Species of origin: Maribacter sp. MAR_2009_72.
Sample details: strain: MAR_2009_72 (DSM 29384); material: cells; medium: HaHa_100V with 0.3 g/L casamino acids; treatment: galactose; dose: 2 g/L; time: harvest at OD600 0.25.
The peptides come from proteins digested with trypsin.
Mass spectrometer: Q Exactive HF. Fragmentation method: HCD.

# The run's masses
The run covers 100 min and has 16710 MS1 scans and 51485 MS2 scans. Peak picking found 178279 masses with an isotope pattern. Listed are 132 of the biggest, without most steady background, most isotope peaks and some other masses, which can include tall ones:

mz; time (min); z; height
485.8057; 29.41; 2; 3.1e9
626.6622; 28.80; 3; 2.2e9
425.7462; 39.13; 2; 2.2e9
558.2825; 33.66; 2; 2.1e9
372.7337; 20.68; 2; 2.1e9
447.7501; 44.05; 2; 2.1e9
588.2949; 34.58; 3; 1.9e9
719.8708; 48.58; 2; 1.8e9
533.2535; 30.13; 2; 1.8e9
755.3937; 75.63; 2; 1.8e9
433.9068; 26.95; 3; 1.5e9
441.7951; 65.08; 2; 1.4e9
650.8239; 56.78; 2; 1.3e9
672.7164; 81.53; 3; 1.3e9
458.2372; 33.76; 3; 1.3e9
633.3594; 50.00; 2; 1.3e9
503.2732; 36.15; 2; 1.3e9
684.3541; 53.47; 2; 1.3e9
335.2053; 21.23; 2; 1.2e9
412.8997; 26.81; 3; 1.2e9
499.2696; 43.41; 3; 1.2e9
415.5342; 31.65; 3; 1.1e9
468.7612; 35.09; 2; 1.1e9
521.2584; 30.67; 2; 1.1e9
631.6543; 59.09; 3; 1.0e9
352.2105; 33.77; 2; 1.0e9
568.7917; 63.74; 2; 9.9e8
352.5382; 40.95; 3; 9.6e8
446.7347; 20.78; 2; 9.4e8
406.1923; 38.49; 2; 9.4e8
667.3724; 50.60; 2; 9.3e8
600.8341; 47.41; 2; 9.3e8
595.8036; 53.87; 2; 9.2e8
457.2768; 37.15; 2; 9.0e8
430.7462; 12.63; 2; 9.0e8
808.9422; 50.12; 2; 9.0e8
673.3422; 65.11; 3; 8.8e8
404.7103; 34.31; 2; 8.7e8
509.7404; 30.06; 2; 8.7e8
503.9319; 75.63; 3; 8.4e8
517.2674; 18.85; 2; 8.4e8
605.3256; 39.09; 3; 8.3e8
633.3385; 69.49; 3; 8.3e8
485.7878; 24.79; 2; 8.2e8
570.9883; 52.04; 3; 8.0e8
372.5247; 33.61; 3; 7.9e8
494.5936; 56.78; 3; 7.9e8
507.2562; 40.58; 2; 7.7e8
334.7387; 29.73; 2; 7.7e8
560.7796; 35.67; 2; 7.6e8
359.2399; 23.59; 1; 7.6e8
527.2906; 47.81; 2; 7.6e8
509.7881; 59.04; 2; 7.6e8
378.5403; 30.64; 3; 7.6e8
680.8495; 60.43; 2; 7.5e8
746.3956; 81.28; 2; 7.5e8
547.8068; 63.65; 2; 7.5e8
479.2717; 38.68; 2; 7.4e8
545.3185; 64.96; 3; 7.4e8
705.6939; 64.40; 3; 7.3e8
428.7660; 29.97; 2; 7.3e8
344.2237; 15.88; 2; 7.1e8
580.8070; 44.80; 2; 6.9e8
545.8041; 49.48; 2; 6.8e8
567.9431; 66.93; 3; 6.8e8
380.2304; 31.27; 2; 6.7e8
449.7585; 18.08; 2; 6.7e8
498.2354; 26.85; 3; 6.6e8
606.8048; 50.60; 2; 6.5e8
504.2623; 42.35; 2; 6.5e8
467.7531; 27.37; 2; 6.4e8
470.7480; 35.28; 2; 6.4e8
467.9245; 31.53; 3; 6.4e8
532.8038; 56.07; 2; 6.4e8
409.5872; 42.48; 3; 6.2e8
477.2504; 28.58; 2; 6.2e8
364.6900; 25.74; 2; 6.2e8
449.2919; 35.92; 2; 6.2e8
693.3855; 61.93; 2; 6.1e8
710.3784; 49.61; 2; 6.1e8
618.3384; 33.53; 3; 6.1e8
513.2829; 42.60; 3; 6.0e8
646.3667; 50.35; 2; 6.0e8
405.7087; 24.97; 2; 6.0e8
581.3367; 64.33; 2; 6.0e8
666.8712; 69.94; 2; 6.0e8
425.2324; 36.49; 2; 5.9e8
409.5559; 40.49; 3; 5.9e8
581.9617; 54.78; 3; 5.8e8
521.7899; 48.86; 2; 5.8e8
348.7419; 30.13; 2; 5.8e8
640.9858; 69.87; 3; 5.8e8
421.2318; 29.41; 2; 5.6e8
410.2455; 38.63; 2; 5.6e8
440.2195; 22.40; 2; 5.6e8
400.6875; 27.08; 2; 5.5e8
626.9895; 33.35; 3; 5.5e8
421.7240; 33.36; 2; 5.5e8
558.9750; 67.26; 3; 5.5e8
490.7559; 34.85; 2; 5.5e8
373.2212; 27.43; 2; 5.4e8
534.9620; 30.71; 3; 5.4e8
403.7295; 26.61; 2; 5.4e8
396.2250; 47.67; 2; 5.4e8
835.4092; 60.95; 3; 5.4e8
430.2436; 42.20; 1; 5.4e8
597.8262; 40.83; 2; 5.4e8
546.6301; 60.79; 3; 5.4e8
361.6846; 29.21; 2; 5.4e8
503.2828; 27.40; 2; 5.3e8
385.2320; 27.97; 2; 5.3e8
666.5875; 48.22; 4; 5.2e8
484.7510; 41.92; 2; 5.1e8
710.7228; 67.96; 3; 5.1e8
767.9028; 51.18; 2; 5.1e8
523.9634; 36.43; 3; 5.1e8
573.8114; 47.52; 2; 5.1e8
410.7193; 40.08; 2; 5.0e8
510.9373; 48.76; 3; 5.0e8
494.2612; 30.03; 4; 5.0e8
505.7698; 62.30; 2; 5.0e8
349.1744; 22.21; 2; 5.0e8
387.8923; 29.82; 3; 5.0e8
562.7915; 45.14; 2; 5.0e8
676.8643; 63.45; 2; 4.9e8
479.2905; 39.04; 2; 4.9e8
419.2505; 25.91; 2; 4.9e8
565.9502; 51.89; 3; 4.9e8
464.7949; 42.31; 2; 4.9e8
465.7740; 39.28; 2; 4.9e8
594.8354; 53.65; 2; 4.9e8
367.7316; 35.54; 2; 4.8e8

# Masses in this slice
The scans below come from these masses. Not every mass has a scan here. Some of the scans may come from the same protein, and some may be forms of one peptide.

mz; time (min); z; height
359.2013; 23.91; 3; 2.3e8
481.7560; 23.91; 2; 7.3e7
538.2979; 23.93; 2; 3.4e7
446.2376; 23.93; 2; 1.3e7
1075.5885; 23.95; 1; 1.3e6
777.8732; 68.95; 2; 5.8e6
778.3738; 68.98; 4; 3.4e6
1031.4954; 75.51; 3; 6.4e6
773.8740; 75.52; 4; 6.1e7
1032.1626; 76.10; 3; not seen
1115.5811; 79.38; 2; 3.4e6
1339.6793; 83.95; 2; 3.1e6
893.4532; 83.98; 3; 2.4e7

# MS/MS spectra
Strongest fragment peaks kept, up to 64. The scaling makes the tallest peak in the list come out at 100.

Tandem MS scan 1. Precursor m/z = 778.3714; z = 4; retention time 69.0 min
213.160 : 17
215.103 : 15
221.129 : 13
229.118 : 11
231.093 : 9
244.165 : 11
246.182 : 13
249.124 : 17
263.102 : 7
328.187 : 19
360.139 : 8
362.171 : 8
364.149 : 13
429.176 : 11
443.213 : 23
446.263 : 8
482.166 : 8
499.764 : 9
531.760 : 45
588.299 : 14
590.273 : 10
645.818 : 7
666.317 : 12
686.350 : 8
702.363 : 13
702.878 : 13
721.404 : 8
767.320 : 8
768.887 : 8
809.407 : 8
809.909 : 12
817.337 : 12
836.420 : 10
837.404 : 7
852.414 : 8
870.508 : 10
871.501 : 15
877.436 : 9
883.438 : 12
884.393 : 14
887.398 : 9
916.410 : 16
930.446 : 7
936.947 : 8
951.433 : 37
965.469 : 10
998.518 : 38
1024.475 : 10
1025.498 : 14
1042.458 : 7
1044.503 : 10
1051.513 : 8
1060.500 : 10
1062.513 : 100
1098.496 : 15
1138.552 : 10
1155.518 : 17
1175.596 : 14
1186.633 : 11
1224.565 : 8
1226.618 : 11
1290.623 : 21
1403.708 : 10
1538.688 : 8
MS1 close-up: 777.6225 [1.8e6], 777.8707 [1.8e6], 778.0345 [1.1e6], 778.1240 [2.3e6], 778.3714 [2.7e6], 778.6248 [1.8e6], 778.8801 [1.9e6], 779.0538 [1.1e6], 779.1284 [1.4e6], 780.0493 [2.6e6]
Identified fragments: 246.18: y2; 446.26: y4; 721.40: y6; 836.42: y7; 965.47: y8; 1062.51: y9; 531.76: y9++; 1175.60: y10; 588.30: y10++; 1290.62: y11; 645.82: y11++; 1403.71: y12; 702.36: y12++; 809.41: y14++; 837.40: b7; 951.43: b8; 1098.50: b9; 1155.52: b10; 998.52: y9-CH4SO; 1044.50: y9-H2O; 499.76: y9-CH4SO++; 1224.57: b11-H2O; 213.16: int(IV); 215.10: int(DV); 221.13: int(TF-CO); 229.12: int(ID); 249.12: int(TF); 263.10: int(FD); 328.19: int(DVI); 362.17: int(FDV); 364.15: int(TFD); 443.21: int(DVID); 482.17: int(HDDN); 809.91: y14++ isotope
Matches: {"AIVWHDDNFGSTFDVIDIPEDM(+15.99)KAEVK with an M+3 precursor": 0.99}
From: Elongation factor G (fusA, A0A1H4N8W1, Maribacter dokdonensis)

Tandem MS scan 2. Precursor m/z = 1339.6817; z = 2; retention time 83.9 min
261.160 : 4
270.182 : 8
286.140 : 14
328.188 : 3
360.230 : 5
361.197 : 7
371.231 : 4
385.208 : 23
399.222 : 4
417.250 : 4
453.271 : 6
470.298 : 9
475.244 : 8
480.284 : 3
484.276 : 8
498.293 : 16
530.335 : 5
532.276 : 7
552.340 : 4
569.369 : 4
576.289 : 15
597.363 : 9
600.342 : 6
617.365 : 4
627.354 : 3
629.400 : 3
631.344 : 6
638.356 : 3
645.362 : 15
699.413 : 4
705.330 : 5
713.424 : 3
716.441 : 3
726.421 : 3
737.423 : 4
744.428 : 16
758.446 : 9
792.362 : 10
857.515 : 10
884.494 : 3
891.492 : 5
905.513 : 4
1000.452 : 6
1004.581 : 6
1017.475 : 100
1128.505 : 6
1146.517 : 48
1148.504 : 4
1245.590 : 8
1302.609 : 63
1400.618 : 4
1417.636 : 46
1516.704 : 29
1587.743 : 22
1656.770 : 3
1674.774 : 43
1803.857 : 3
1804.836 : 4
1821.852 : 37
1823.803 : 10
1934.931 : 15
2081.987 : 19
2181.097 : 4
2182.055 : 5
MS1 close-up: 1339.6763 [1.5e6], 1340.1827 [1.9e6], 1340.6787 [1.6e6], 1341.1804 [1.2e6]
Identified fragments: 361.20: y2; 475.24: y3; 576.29: y4; 705.33: y5; 792.36: y6; 1017.48: y8; 1146.52: y9; 1245.59: y10; 1302.61: y11; 1417.64: y12; 1516.70: y13; 1587.74: y14; 1674.77: y15; 1821.85: y16; 1934.93: y17; 2081.99: y18; 328.19: b3; 385.21: b4; 498.29: b5; 597.36: b6; 744.43: b7; 857.52: b8; 1004.58: b9; 1000.45: y8-NH3; 1128.51: y9-H2O; 1400.62: y12-NH3; 1656.77: y15-H2O; 1804.84: y16-NH3; 480.28: b5-H2O; 726.42: b7-H2O; 470.30: a5; 569.37: a6; 261.16: int(FL); 270.18: int(GLV); 286.14: int(LDG); 360.23: int(LVF); 399.22: int(LDGL); 417.25: int(GLVF)
Matches: {"VLDGLVFLFSAVDGVEPQSETNWR": 0.99}
From: Elongation factor G (fusA, A0A1H4N8W1, Maribacter dokdonensis)

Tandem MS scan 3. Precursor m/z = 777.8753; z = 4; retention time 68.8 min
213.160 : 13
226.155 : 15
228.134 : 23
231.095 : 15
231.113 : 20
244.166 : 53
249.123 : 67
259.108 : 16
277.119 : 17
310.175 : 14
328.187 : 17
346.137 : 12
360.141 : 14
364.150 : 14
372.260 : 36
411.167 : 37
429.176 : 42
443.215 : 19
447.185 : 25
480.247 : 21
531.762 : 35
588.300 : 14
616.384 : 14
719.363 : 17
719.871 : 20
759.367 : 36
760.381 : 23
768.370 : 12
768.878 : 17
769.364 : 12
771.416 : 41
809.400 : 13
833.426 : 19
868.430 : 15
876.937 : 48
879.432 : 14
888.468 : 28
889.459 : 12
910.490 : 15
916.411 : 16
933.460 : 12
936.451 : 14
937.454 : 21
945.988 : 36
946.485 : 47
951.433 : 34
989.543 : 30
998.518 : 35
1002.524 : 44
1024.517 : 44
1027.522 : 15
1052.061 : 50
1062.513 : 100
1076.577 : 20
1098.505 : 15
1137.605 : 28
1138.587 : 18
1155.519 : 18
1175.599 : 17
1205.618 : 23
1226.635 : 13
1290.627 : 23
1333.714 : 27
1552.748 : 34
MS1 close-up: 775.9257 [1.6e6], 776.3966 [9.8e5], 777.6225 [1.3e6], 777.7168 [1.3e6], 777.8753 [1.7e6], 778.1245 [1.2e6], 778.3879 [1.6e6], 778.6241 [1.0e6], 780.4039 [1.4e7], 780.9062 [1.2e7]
Identified fragments: 1062.51: y9; 531.76: y9++; 1175.60: y10; 588.30: y10++; 1290.63: y11; 809.40: y14++; 933.46: y16++; 951.43: b8; 1098.51: b9; 1155.52: b10; 998.52: y9-CH4SO
Matches: {"AIVWHDDNFGSTFDVIDIPEDM(+15.99)KAEVK with an M+1 precursor": 0.90}
From: Elongation factor G (fusA, A0A1H4N8W1, Maribacter dokdonensis)

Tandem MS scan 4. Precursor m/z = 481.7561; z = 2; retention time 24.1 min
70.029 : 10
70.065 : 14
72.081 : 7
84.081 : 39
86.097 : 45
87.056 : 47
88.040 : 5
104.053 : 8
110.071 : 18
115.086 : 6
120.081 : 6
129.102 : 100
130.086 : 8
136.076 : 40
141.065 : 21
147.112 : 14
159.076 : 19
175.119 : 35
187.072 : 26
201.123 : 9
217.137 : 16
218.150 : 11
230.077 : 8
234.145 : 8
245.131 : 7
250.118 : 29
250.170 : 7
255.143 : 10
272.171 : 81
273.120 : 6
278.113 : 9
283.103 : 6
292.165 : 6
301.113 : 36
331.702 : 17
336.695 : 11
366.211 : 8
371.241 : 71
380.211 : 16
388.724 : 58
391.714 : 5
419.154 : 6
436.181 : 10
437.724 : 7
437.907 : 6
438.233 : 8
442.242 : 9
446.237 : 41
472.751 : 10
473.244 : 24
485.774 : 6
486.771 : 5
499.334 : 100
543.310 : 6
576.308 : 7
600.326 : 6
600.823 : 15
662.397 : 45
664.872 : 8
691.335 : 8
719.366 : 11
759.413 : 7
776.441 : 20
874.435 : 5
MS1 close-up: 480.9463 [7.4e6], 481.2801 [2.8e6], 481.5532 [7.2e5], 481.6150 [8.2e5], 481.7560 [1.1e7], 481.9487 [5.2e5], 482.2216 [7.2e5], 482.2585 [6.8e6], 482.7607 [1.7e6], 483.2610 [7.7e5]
Identified fragments: 175.12: y1; 272.17: y2; 371.24: y3; 499.33: y4; 250.17: y4++; 662.40: y5; 331.70: y5++; 776.44: y6; 388.72: y6++; 446.24: y7++; 187.07: b2; 301.11: b3; 691.34: b6; 255.14: y2-NH3; 759.41: y6-NH3; 380.21: y6-NH3++; 874.44: y7-NH3; 437.72: y7-NH3++; 283.10: b3-H2O; 159.08: a2; 273.12: a3; 472.75: prec-H2O++; 473.24: prec-NH3++; 230.08: int(DN); 250.12: int(NY-CO); 278.11: int(NY); 292.17: int(YK); 70.07: immonium P; 72.08: immonium V; 84.08: immonium K-NH3; 87.06: immonium N; 88.04: immonium D; 136.08: immonium Y
Matches: {"ADNYKVPR": 0.99}
From: Elongation factor G (fusA, A0A1H4N8W1, Maribacter dokdonensis)

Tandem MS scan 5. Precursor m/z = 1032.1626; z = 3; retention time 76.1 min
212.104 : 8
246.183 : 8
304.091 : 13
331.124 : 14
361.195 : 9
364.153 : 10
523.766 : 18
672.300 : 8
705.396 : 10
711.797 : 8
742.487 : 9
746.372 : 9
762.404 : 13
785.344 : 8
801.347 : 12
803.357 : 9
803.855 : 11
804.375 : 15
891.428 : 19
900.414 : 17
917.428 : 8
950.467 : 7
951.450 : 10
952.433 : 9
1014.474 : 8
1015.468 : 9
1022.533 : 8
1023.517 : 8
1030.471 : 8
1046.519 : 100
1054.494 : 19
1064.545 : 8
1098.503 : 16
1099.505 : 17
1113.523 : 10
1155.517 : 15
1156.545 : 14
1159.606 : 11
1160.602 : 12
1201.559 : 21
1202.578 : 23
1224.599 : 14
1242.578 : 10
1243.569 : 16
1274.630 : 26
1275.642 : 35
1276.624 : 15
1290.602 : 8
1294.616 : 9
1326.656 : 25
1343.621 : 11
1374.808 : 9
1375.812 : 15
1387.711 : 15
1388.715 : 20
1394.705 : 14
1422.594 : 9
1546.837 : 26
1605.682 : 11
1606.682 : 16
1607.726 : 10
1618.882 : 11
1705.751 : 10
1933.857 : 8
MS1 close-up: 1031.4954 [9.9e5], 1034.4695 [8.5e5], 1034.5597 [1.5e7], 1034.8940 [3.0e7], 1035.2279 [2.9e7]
Identified fragments: 246.18: y2; 705.40: y6; 1046.52: y9; 523.77: y9++; 1159.61: y10; 1274.63: y11; 1387.71: y12; 951.45: b8; 1098.50: b9; 1155.52: b10; 1242.58: b11; 1343.62: b12; 672.30: b12++; 1605.68: b14; 803.36: b14++; 900.41: b16-H2O++; 1014.47: b18-H2O++; 364.15: int(TFD); 803.86: b14++ isotope; 1099.51: b9 isotope; 1160.60: y10 isotope; 1275.64: y11 isotope; 1388.72: y12 isotope; 1606.68: b14 isotope
Matches: {"AIVWHDDNFGSTFDVIDIPEDMKAEVK with an M+3 precursor": 0.60, "AIVWHDDN(+0.98)FGSTFDVIDIPEDMKAEVK with an M+2 precursor": 0.30}
From: Elongation factor G (fusA, A0A1H4N8W1, Maribacter dokdonensis)

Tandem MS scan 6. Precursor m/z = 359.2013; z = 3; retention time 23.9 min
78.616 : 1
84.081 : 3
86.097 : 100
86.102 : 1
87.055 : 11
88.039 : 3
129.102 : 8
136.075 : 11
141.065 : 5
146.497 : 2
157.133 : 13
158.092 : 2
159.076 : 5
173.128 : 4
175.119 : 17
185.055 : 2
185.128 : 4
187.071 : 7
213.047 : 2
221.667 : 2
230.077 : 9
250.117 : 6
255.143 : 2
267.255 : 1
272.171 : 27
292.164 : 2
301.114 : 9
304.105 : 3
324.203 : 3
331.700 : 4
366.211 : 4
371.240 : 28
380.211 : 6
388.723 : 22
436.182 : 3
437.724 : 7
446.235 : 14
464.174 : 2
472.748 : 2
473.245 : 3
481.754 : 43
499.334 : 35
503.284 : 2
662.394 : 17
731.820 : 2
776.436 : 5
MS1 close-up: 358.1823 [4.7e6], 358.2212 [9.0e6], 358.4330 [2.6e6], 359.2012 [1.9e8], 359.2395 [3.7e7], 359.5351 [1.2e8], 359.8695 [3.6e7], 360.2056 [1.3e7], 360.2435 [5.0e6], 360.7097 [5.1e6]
Against scan 4, this peptide measures about 113.08 Da heavier. The two peak together, so the shorter may have broken off the longer in the ion source. The peaks in common include scan 4's y2, y3, y4, y5, y5++, y6, y6++ and y7++.
Identified fragments: 175.12: y1; 272.17: y2; 371.24: y3; 499.33: y4; 662.39: y5; 331.70: y5++; 776.44: y6; 388.72: y6++; 446.24: y7++; 481.75: y8++; 185.13: b2; 158.09: y1-NH3; 255.14: y2-NH3; 380.21: y6-NH3++; 437.72: y7-NH3++; 472.75: y8-H2O++; 473.25: y8-NH3++; 157.13: a2; 159.08: int(AD-CO); 187.07: int(AD); 230.08: int(DN); 292.16: int(YK); 301.11: int(ADN); 464.17: int(ADNY); 84.08: immonium K-NH3; 86.10: immonium L/I; 87.06: immonium N; 88.04: immonium D; 136.08: immonium Y
Matches: {"LADNYKVPR": 0.99}
From: Elongation factor G (fusA, A0A1H4N8W1, Maribacter dokdonensis)

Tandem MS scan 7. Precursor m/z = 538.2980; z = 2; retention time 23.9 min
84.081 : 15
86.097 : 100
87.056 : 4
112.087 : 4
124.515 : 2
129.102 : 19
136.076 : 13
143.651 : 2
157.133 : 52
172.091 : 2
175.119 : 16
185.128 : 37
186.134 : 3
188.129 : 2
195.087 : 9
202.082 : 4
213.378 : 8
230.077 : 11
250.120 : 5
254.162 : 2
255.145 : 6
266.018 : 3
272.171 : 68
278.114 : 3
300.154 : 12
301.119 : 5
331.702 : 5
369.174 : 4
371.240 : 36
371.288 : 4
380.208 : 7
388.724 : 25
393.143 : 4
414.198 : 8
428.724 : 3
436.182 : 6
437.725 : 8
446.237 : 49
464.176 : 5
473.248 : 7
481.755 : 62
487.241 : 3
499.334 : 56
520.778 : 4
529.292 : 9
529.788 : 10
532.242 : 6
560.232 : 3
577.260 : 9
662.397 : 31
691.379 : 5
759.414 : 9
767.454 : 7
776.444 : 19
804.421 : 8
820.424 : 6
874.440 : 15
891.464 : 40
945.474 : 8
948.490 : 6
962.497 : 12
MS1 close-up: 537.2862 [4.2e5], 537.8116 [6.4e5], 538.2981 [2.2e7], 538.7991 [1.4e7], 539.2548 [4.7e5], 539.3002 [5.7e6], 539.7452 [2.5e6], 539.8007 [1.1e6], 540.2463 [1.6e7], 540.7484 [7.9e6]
The same neutral mass as scan 6, at another charge and at about the same time. The peaks in common include scan 6's y3, y4, y5, y5++, y6, y6++, y7++ and y8++.
Identified fragments: 175.12: y1; 272.17: y2; 371.24: y3; 499.33: y4; 662.40: y5; 331.70: y5++; 776.44: y6; 388.72: y6++; 891.46: y7; 446.24: y7++; 962.50: y8; 481.76: y8++; 185.13: b2; 300.15: b3; 414.20: b4; 577.26: b5; 804.42: b7; 254.16: y2-H2O; 255.15: y2-NH3; 759.41: y6-NH3; 380.21: y6-NH3++; 874.44: y7-NH3; 437.73: y7-NH3++; 945.47: y8-NH3; 560.23: b5-NH3; 157.13: a2; 529.29: prec-H2O++; 529.79: prec-NH3++; 202.08: int(DN-CO); 230.08: int(DN); 250.12: int(NY-CO); 278.11: int(NY); 393.14: int(DNY); 464.18: int(ADNY); 84.08: immonium K-NH3; 86.10: immonium L/I; 87.06: immonium N; 112.09: immonium R-NH3; 136.08: immonium Y
Matches: {"LADNYKVPR": 0.99}
From: Elongation factor G (fusA, A0A1H4N8W1, Maribacter dokdonensis)

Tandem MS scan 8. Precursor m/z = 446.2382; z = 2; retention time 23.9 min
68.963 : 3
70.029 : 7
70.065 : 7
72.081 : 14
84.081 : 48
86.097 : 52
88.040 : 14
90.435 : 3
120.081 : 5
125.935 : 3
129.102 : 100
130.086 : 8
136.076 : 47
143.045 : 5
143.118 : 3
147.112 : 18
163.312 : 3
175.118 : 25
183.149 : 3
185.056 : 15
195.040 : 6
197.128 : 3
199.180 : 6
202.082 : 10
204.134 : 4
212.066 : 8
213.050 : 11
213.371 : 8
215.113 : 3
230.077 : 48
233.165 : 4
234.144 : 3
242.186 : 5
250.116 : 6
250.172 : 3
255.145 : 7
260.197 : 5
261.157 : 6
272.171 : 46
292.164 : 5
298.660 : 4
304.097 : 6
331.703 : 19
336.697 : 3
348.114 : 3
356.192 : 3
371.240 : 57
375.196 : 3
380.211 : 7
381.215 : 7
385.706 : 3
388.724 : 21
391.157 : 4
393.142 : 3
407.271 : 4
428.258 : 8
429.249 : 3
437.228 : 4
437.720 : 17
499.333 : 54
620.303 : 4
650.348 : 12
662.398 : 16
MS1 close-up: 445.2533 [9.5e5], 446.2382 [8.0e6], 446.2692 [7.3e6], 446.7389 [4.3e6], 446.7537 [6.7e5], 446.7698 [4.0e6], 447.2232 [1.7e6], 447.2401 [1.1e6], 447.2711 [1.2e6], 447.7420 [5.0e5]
Compared with scan 4, the neutral mass is about 71.04 Da lighter. The two peak together, so the shorter may have broken off the longer in the ion source. Shared peaks include scan 4's y1, y2, y3, y4, y4++, y5, y5++ and y6++. Shifted by that mass: scan 4's b3 to 230.08 (b2 here), b6 to 620.30 (b5 here).
Identified fragments: 175.12: y1; 272.17: y2; 371.24: y3; 499.33: y4; 250.17: y4++; 662.40: y5; 331.70: y5++; 388.72: y6++; 230.08: b2; 393.14: b3; 620.30: b5; 255.15: y2-NH3; 380.21: y6-NH3++; 212.07: b2-H2O; 213.05: b2-NH3; 88.04: a1; 202.08: a2; 437.23: prec-H2O++; 437.72: prec-NH3++; 197.13: int(VP); 292.16: int(YK); 70.07: immonium P; 72.08: immonium V; 84.08: immonium K-NH3; 136.08: immonium Y
Matches: {"DNYKVPR": 0.99}
From: Elongation factor G (fusA, A0A1H4N8W1, Maribacter dokdonensis)

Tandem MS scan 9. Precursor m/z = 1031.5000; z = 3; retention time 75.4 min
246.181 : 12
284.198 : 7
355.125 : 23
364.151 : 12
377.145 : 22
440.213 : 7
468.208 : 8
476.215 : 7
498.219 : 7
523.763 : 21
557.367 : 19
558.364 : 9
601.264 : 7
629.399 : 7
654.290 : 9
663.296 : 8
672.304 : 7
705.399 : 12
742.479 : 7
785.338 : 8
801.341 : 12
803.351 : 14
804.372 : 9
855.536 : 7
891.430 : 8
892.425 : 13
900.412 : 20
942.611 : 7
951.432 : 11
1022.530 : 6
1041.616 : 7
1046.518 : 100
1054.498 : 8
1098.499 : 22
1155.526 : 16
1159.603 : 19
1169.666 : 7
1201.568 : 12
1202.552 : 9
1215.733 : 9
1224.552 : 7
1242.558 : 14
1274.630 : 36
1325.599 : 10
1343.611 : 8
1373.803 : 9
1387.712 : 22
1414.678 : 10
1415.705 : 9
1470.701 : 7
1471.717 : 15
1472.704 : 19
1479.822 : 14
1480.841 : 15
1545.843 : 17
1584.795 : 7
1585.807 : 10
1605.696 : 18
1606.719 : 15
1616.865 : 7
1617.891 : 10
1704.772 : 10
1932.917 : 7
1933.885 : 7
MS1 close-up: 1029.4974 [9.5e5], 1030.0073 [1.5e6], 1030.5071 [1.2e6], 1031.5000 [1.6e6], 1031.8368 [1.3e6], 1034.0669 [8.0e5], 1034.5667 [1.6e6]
Identified fragments: 246.18: y2; 705.40: y6; 1046.52: y9; 523.76: y9++; 1159.60: y10; 1274.63: y11; 1387.71: y12; 284.20: b3; 951.43: b8; 476.22: b8++; 1098.50: b9; 1155.53: b10; 1242.56: b11; 1343.61: b12; 672.30: b12++; 1605.70: b14; 803.35: b14++; 1704.77: b15; 1584.80: y14-NH3; 1224.55: b11-H2O; 1325.60: b12-H2O; 663.30: b12-H2O++; 364.15: int(TFD); 377.15: int(DNF); 601.26: int(PEDMK); 1585.81: y14-NH3 isotope
Matches: {"AIVWHDDNFGSTFDVIDIPEDMKAEVK with an M+1 precursor": 0.99}
From: Elongation factor G (fusA, A0A1H4N8W1, Maribacter dokdonensis)

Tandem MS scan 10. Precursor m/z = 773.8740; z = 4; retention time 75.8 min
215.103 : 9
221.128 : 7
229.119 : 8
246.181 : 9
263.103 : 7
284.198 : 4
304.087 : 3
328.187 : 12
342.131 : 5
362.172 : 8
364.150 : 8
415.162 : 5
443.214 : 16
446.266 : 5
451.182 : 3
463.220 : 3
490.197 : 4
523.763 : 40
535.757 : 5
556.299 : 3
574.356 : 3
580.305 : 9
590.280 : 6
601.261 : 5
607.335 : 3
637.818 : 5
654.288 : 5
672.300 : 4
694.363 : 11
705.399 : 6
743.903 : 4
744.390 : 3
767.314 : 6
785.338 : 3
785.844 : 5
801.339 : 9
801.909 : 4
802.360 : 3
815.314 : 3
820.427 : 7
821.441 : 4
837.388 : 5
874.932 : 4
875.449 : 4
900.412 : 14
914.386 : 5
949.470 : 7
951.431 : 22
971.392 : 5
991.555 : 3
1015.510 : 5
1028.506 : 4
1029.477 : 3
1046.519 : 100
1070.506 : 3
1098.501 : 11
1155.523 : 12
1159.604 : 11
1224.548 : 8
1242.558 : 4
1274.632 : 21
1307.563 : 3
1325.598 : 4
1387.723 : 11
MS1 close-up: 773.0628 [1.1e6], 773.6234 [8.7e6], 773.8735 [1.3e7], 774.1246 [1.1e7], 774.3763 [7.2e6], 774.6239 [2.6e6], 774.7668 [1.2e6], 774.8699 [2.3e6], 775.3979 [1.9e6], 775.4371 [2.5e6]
Identified fragments: 246.18: y2; 446.27: y4; 574.36: y5; 705.40: y6; 820.43: y7; 949.47: y8; 1046.52: y9; 523.76: y9++; 1159.60: y10; 580.31: y10++; 1274.63: y11; 637.82: y11++; 1387.72: y12; 694.36: y12++; 743.90: y13++; 874.93: y15++; 284.20: b3; 607.34: b5; 837.39: b7; 951.43: b8; 1098.50: b9; 1155.52: b10; 1242.56: b11; 672.30: b12++; 1028.51: y9-H2O; 1224.55: b11-H2O; 1325.60: b12-H2O; 900.41: b16-H2O++; 1070.51: a9; 215.10: int(DV); 229.12: int(ID); 263.10: int(FD); 328.19: int(DVI); 342.13: int(PED); 362.17: int(FDV); 364.15: int(TFD); 443.21: int(DVID); 451.18: int(STFD); 463.22: int(TFDV); 601.26: int(PEDMK)
Matches: {"AIVWHDDNFGSTFDVIDIPEDMKAEVK with an M+1 precursor": 0.99}
From: Elongation factor G (fusA, A0A1H4N8W1, Maribacter dokdonensis)

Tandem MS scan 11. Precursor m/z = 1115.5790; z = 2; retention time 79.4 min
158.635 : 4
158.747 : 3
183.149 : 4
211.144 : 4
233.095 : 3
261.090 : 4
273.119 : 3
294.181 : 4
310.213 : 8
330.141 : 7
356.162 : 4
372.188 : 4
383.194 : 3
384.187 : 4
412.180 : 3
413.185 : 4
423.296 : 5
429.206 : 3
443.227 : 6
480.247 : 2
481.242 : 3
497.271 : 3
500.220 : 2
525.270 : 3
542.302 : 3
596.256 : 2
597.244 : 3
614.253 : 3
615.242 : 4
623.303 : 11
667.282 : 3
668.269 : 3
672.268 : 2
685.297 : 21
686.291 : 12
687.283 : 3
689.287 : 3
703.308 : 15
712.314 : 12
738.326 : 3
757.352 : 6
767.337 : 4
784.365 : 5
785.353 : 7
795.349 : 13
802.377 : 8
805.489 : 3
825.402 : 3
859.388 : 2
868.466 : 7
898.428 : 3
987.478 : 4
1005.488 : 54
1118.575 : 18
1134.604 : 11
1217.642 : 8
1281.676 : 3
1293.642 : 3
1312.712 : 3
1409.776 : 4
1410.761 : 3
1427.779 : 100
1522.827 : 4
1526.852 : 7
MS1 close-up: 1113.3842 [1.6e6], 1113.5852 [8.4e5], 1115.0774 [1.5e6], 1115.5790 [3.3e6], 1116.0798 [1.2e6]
Identified fragments: 294.18: y2; 480.25: y4; 738.33: y6; 795.35: y7; 1005.49: y9; 1118.58: y10; 1217.64: y11; 1427.78: y13; 1526.85: y14; 261.09: b2; 703.31: b7; 802.38: b8; 987.48: y9-H2O; 1312.71: y12-H2O; 1409.78: y13-H2O; 1410.76: y13-NH3; 356.16: b3-H2O; 413.19: b4-H2O; 500.22: b5-H2O; 615.24: b6-NH3; 685.30: b7-H2O; 784.37: b8-H2O; 785.35: b8-NH3; 233.10: a2; 183.15: int(PI-CO); 211.14: int(PI); 273.12: int(SNA); 310.21: int(VPI); 330.14: int(GSNA); 372.19: int(LGSN); 423.30: int(PIVL)
Matches: {"EMLGSNAVPIVLPIGEEADFK with an M+1 precursor": 0.99}
From: Elongation factor G (fusA, A0A1H4N8W1, Maribacter dokdonensis)

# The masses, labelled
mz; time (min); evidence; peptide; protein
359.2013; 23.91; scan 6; LADNYKVPR; fusA
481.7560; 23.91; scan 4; ADNYKVPR; fusA
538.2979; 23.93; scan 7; LADNYKVPR; fusA
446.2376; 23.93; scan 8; DNYKVPR; fusA
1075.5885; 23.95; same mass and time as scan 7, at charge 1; LADNYKVPR; fusA
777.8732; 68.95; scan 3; AIVWHDDNFGSTFDVIDIPEDM(+15.99)KAEVK with an M+1 precursor; fusA
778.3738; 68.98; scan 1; AIVWHDDNFGSTFDVIDIPEDM(+15.99)KAEVK with an M+3 precursor; fusA
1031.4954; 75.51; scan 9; AIVWHDDNFGSTFDVIDIPEDMKAEVK with an M+1 precursor; fusA
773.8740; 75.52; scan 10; AIVWHDDNFGSTFDVIDIPEDMKAEVK with an M+1 precursor; fusA
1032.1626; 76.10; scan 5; AIVWHDDNFGSTFDVIDIPEDMKAEVK with an M+3 precursor (uncertain); fusA
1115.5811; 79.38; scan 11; EMLGSNAVPIVLPIGEEADFK with an M+1 precursor; fusA
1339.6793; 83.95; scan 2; VLDGLVFLFSAVDGVEPQSETNWR; fusA
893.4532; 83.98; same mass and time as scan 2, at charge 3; VLDGLVFLFSAVDGVEPQSETNWR; fusA

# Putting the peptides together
- Scans 1, 2, 3, 4, 5, 6, 7, 8, 9, 10 and 11: 6 peptides of Elongation factor G (fusA, A0A1H4N8W1, Maribacter dokdonensis). These scans cover residues 109-141, 164-184 and 194-220 of its 710 residues.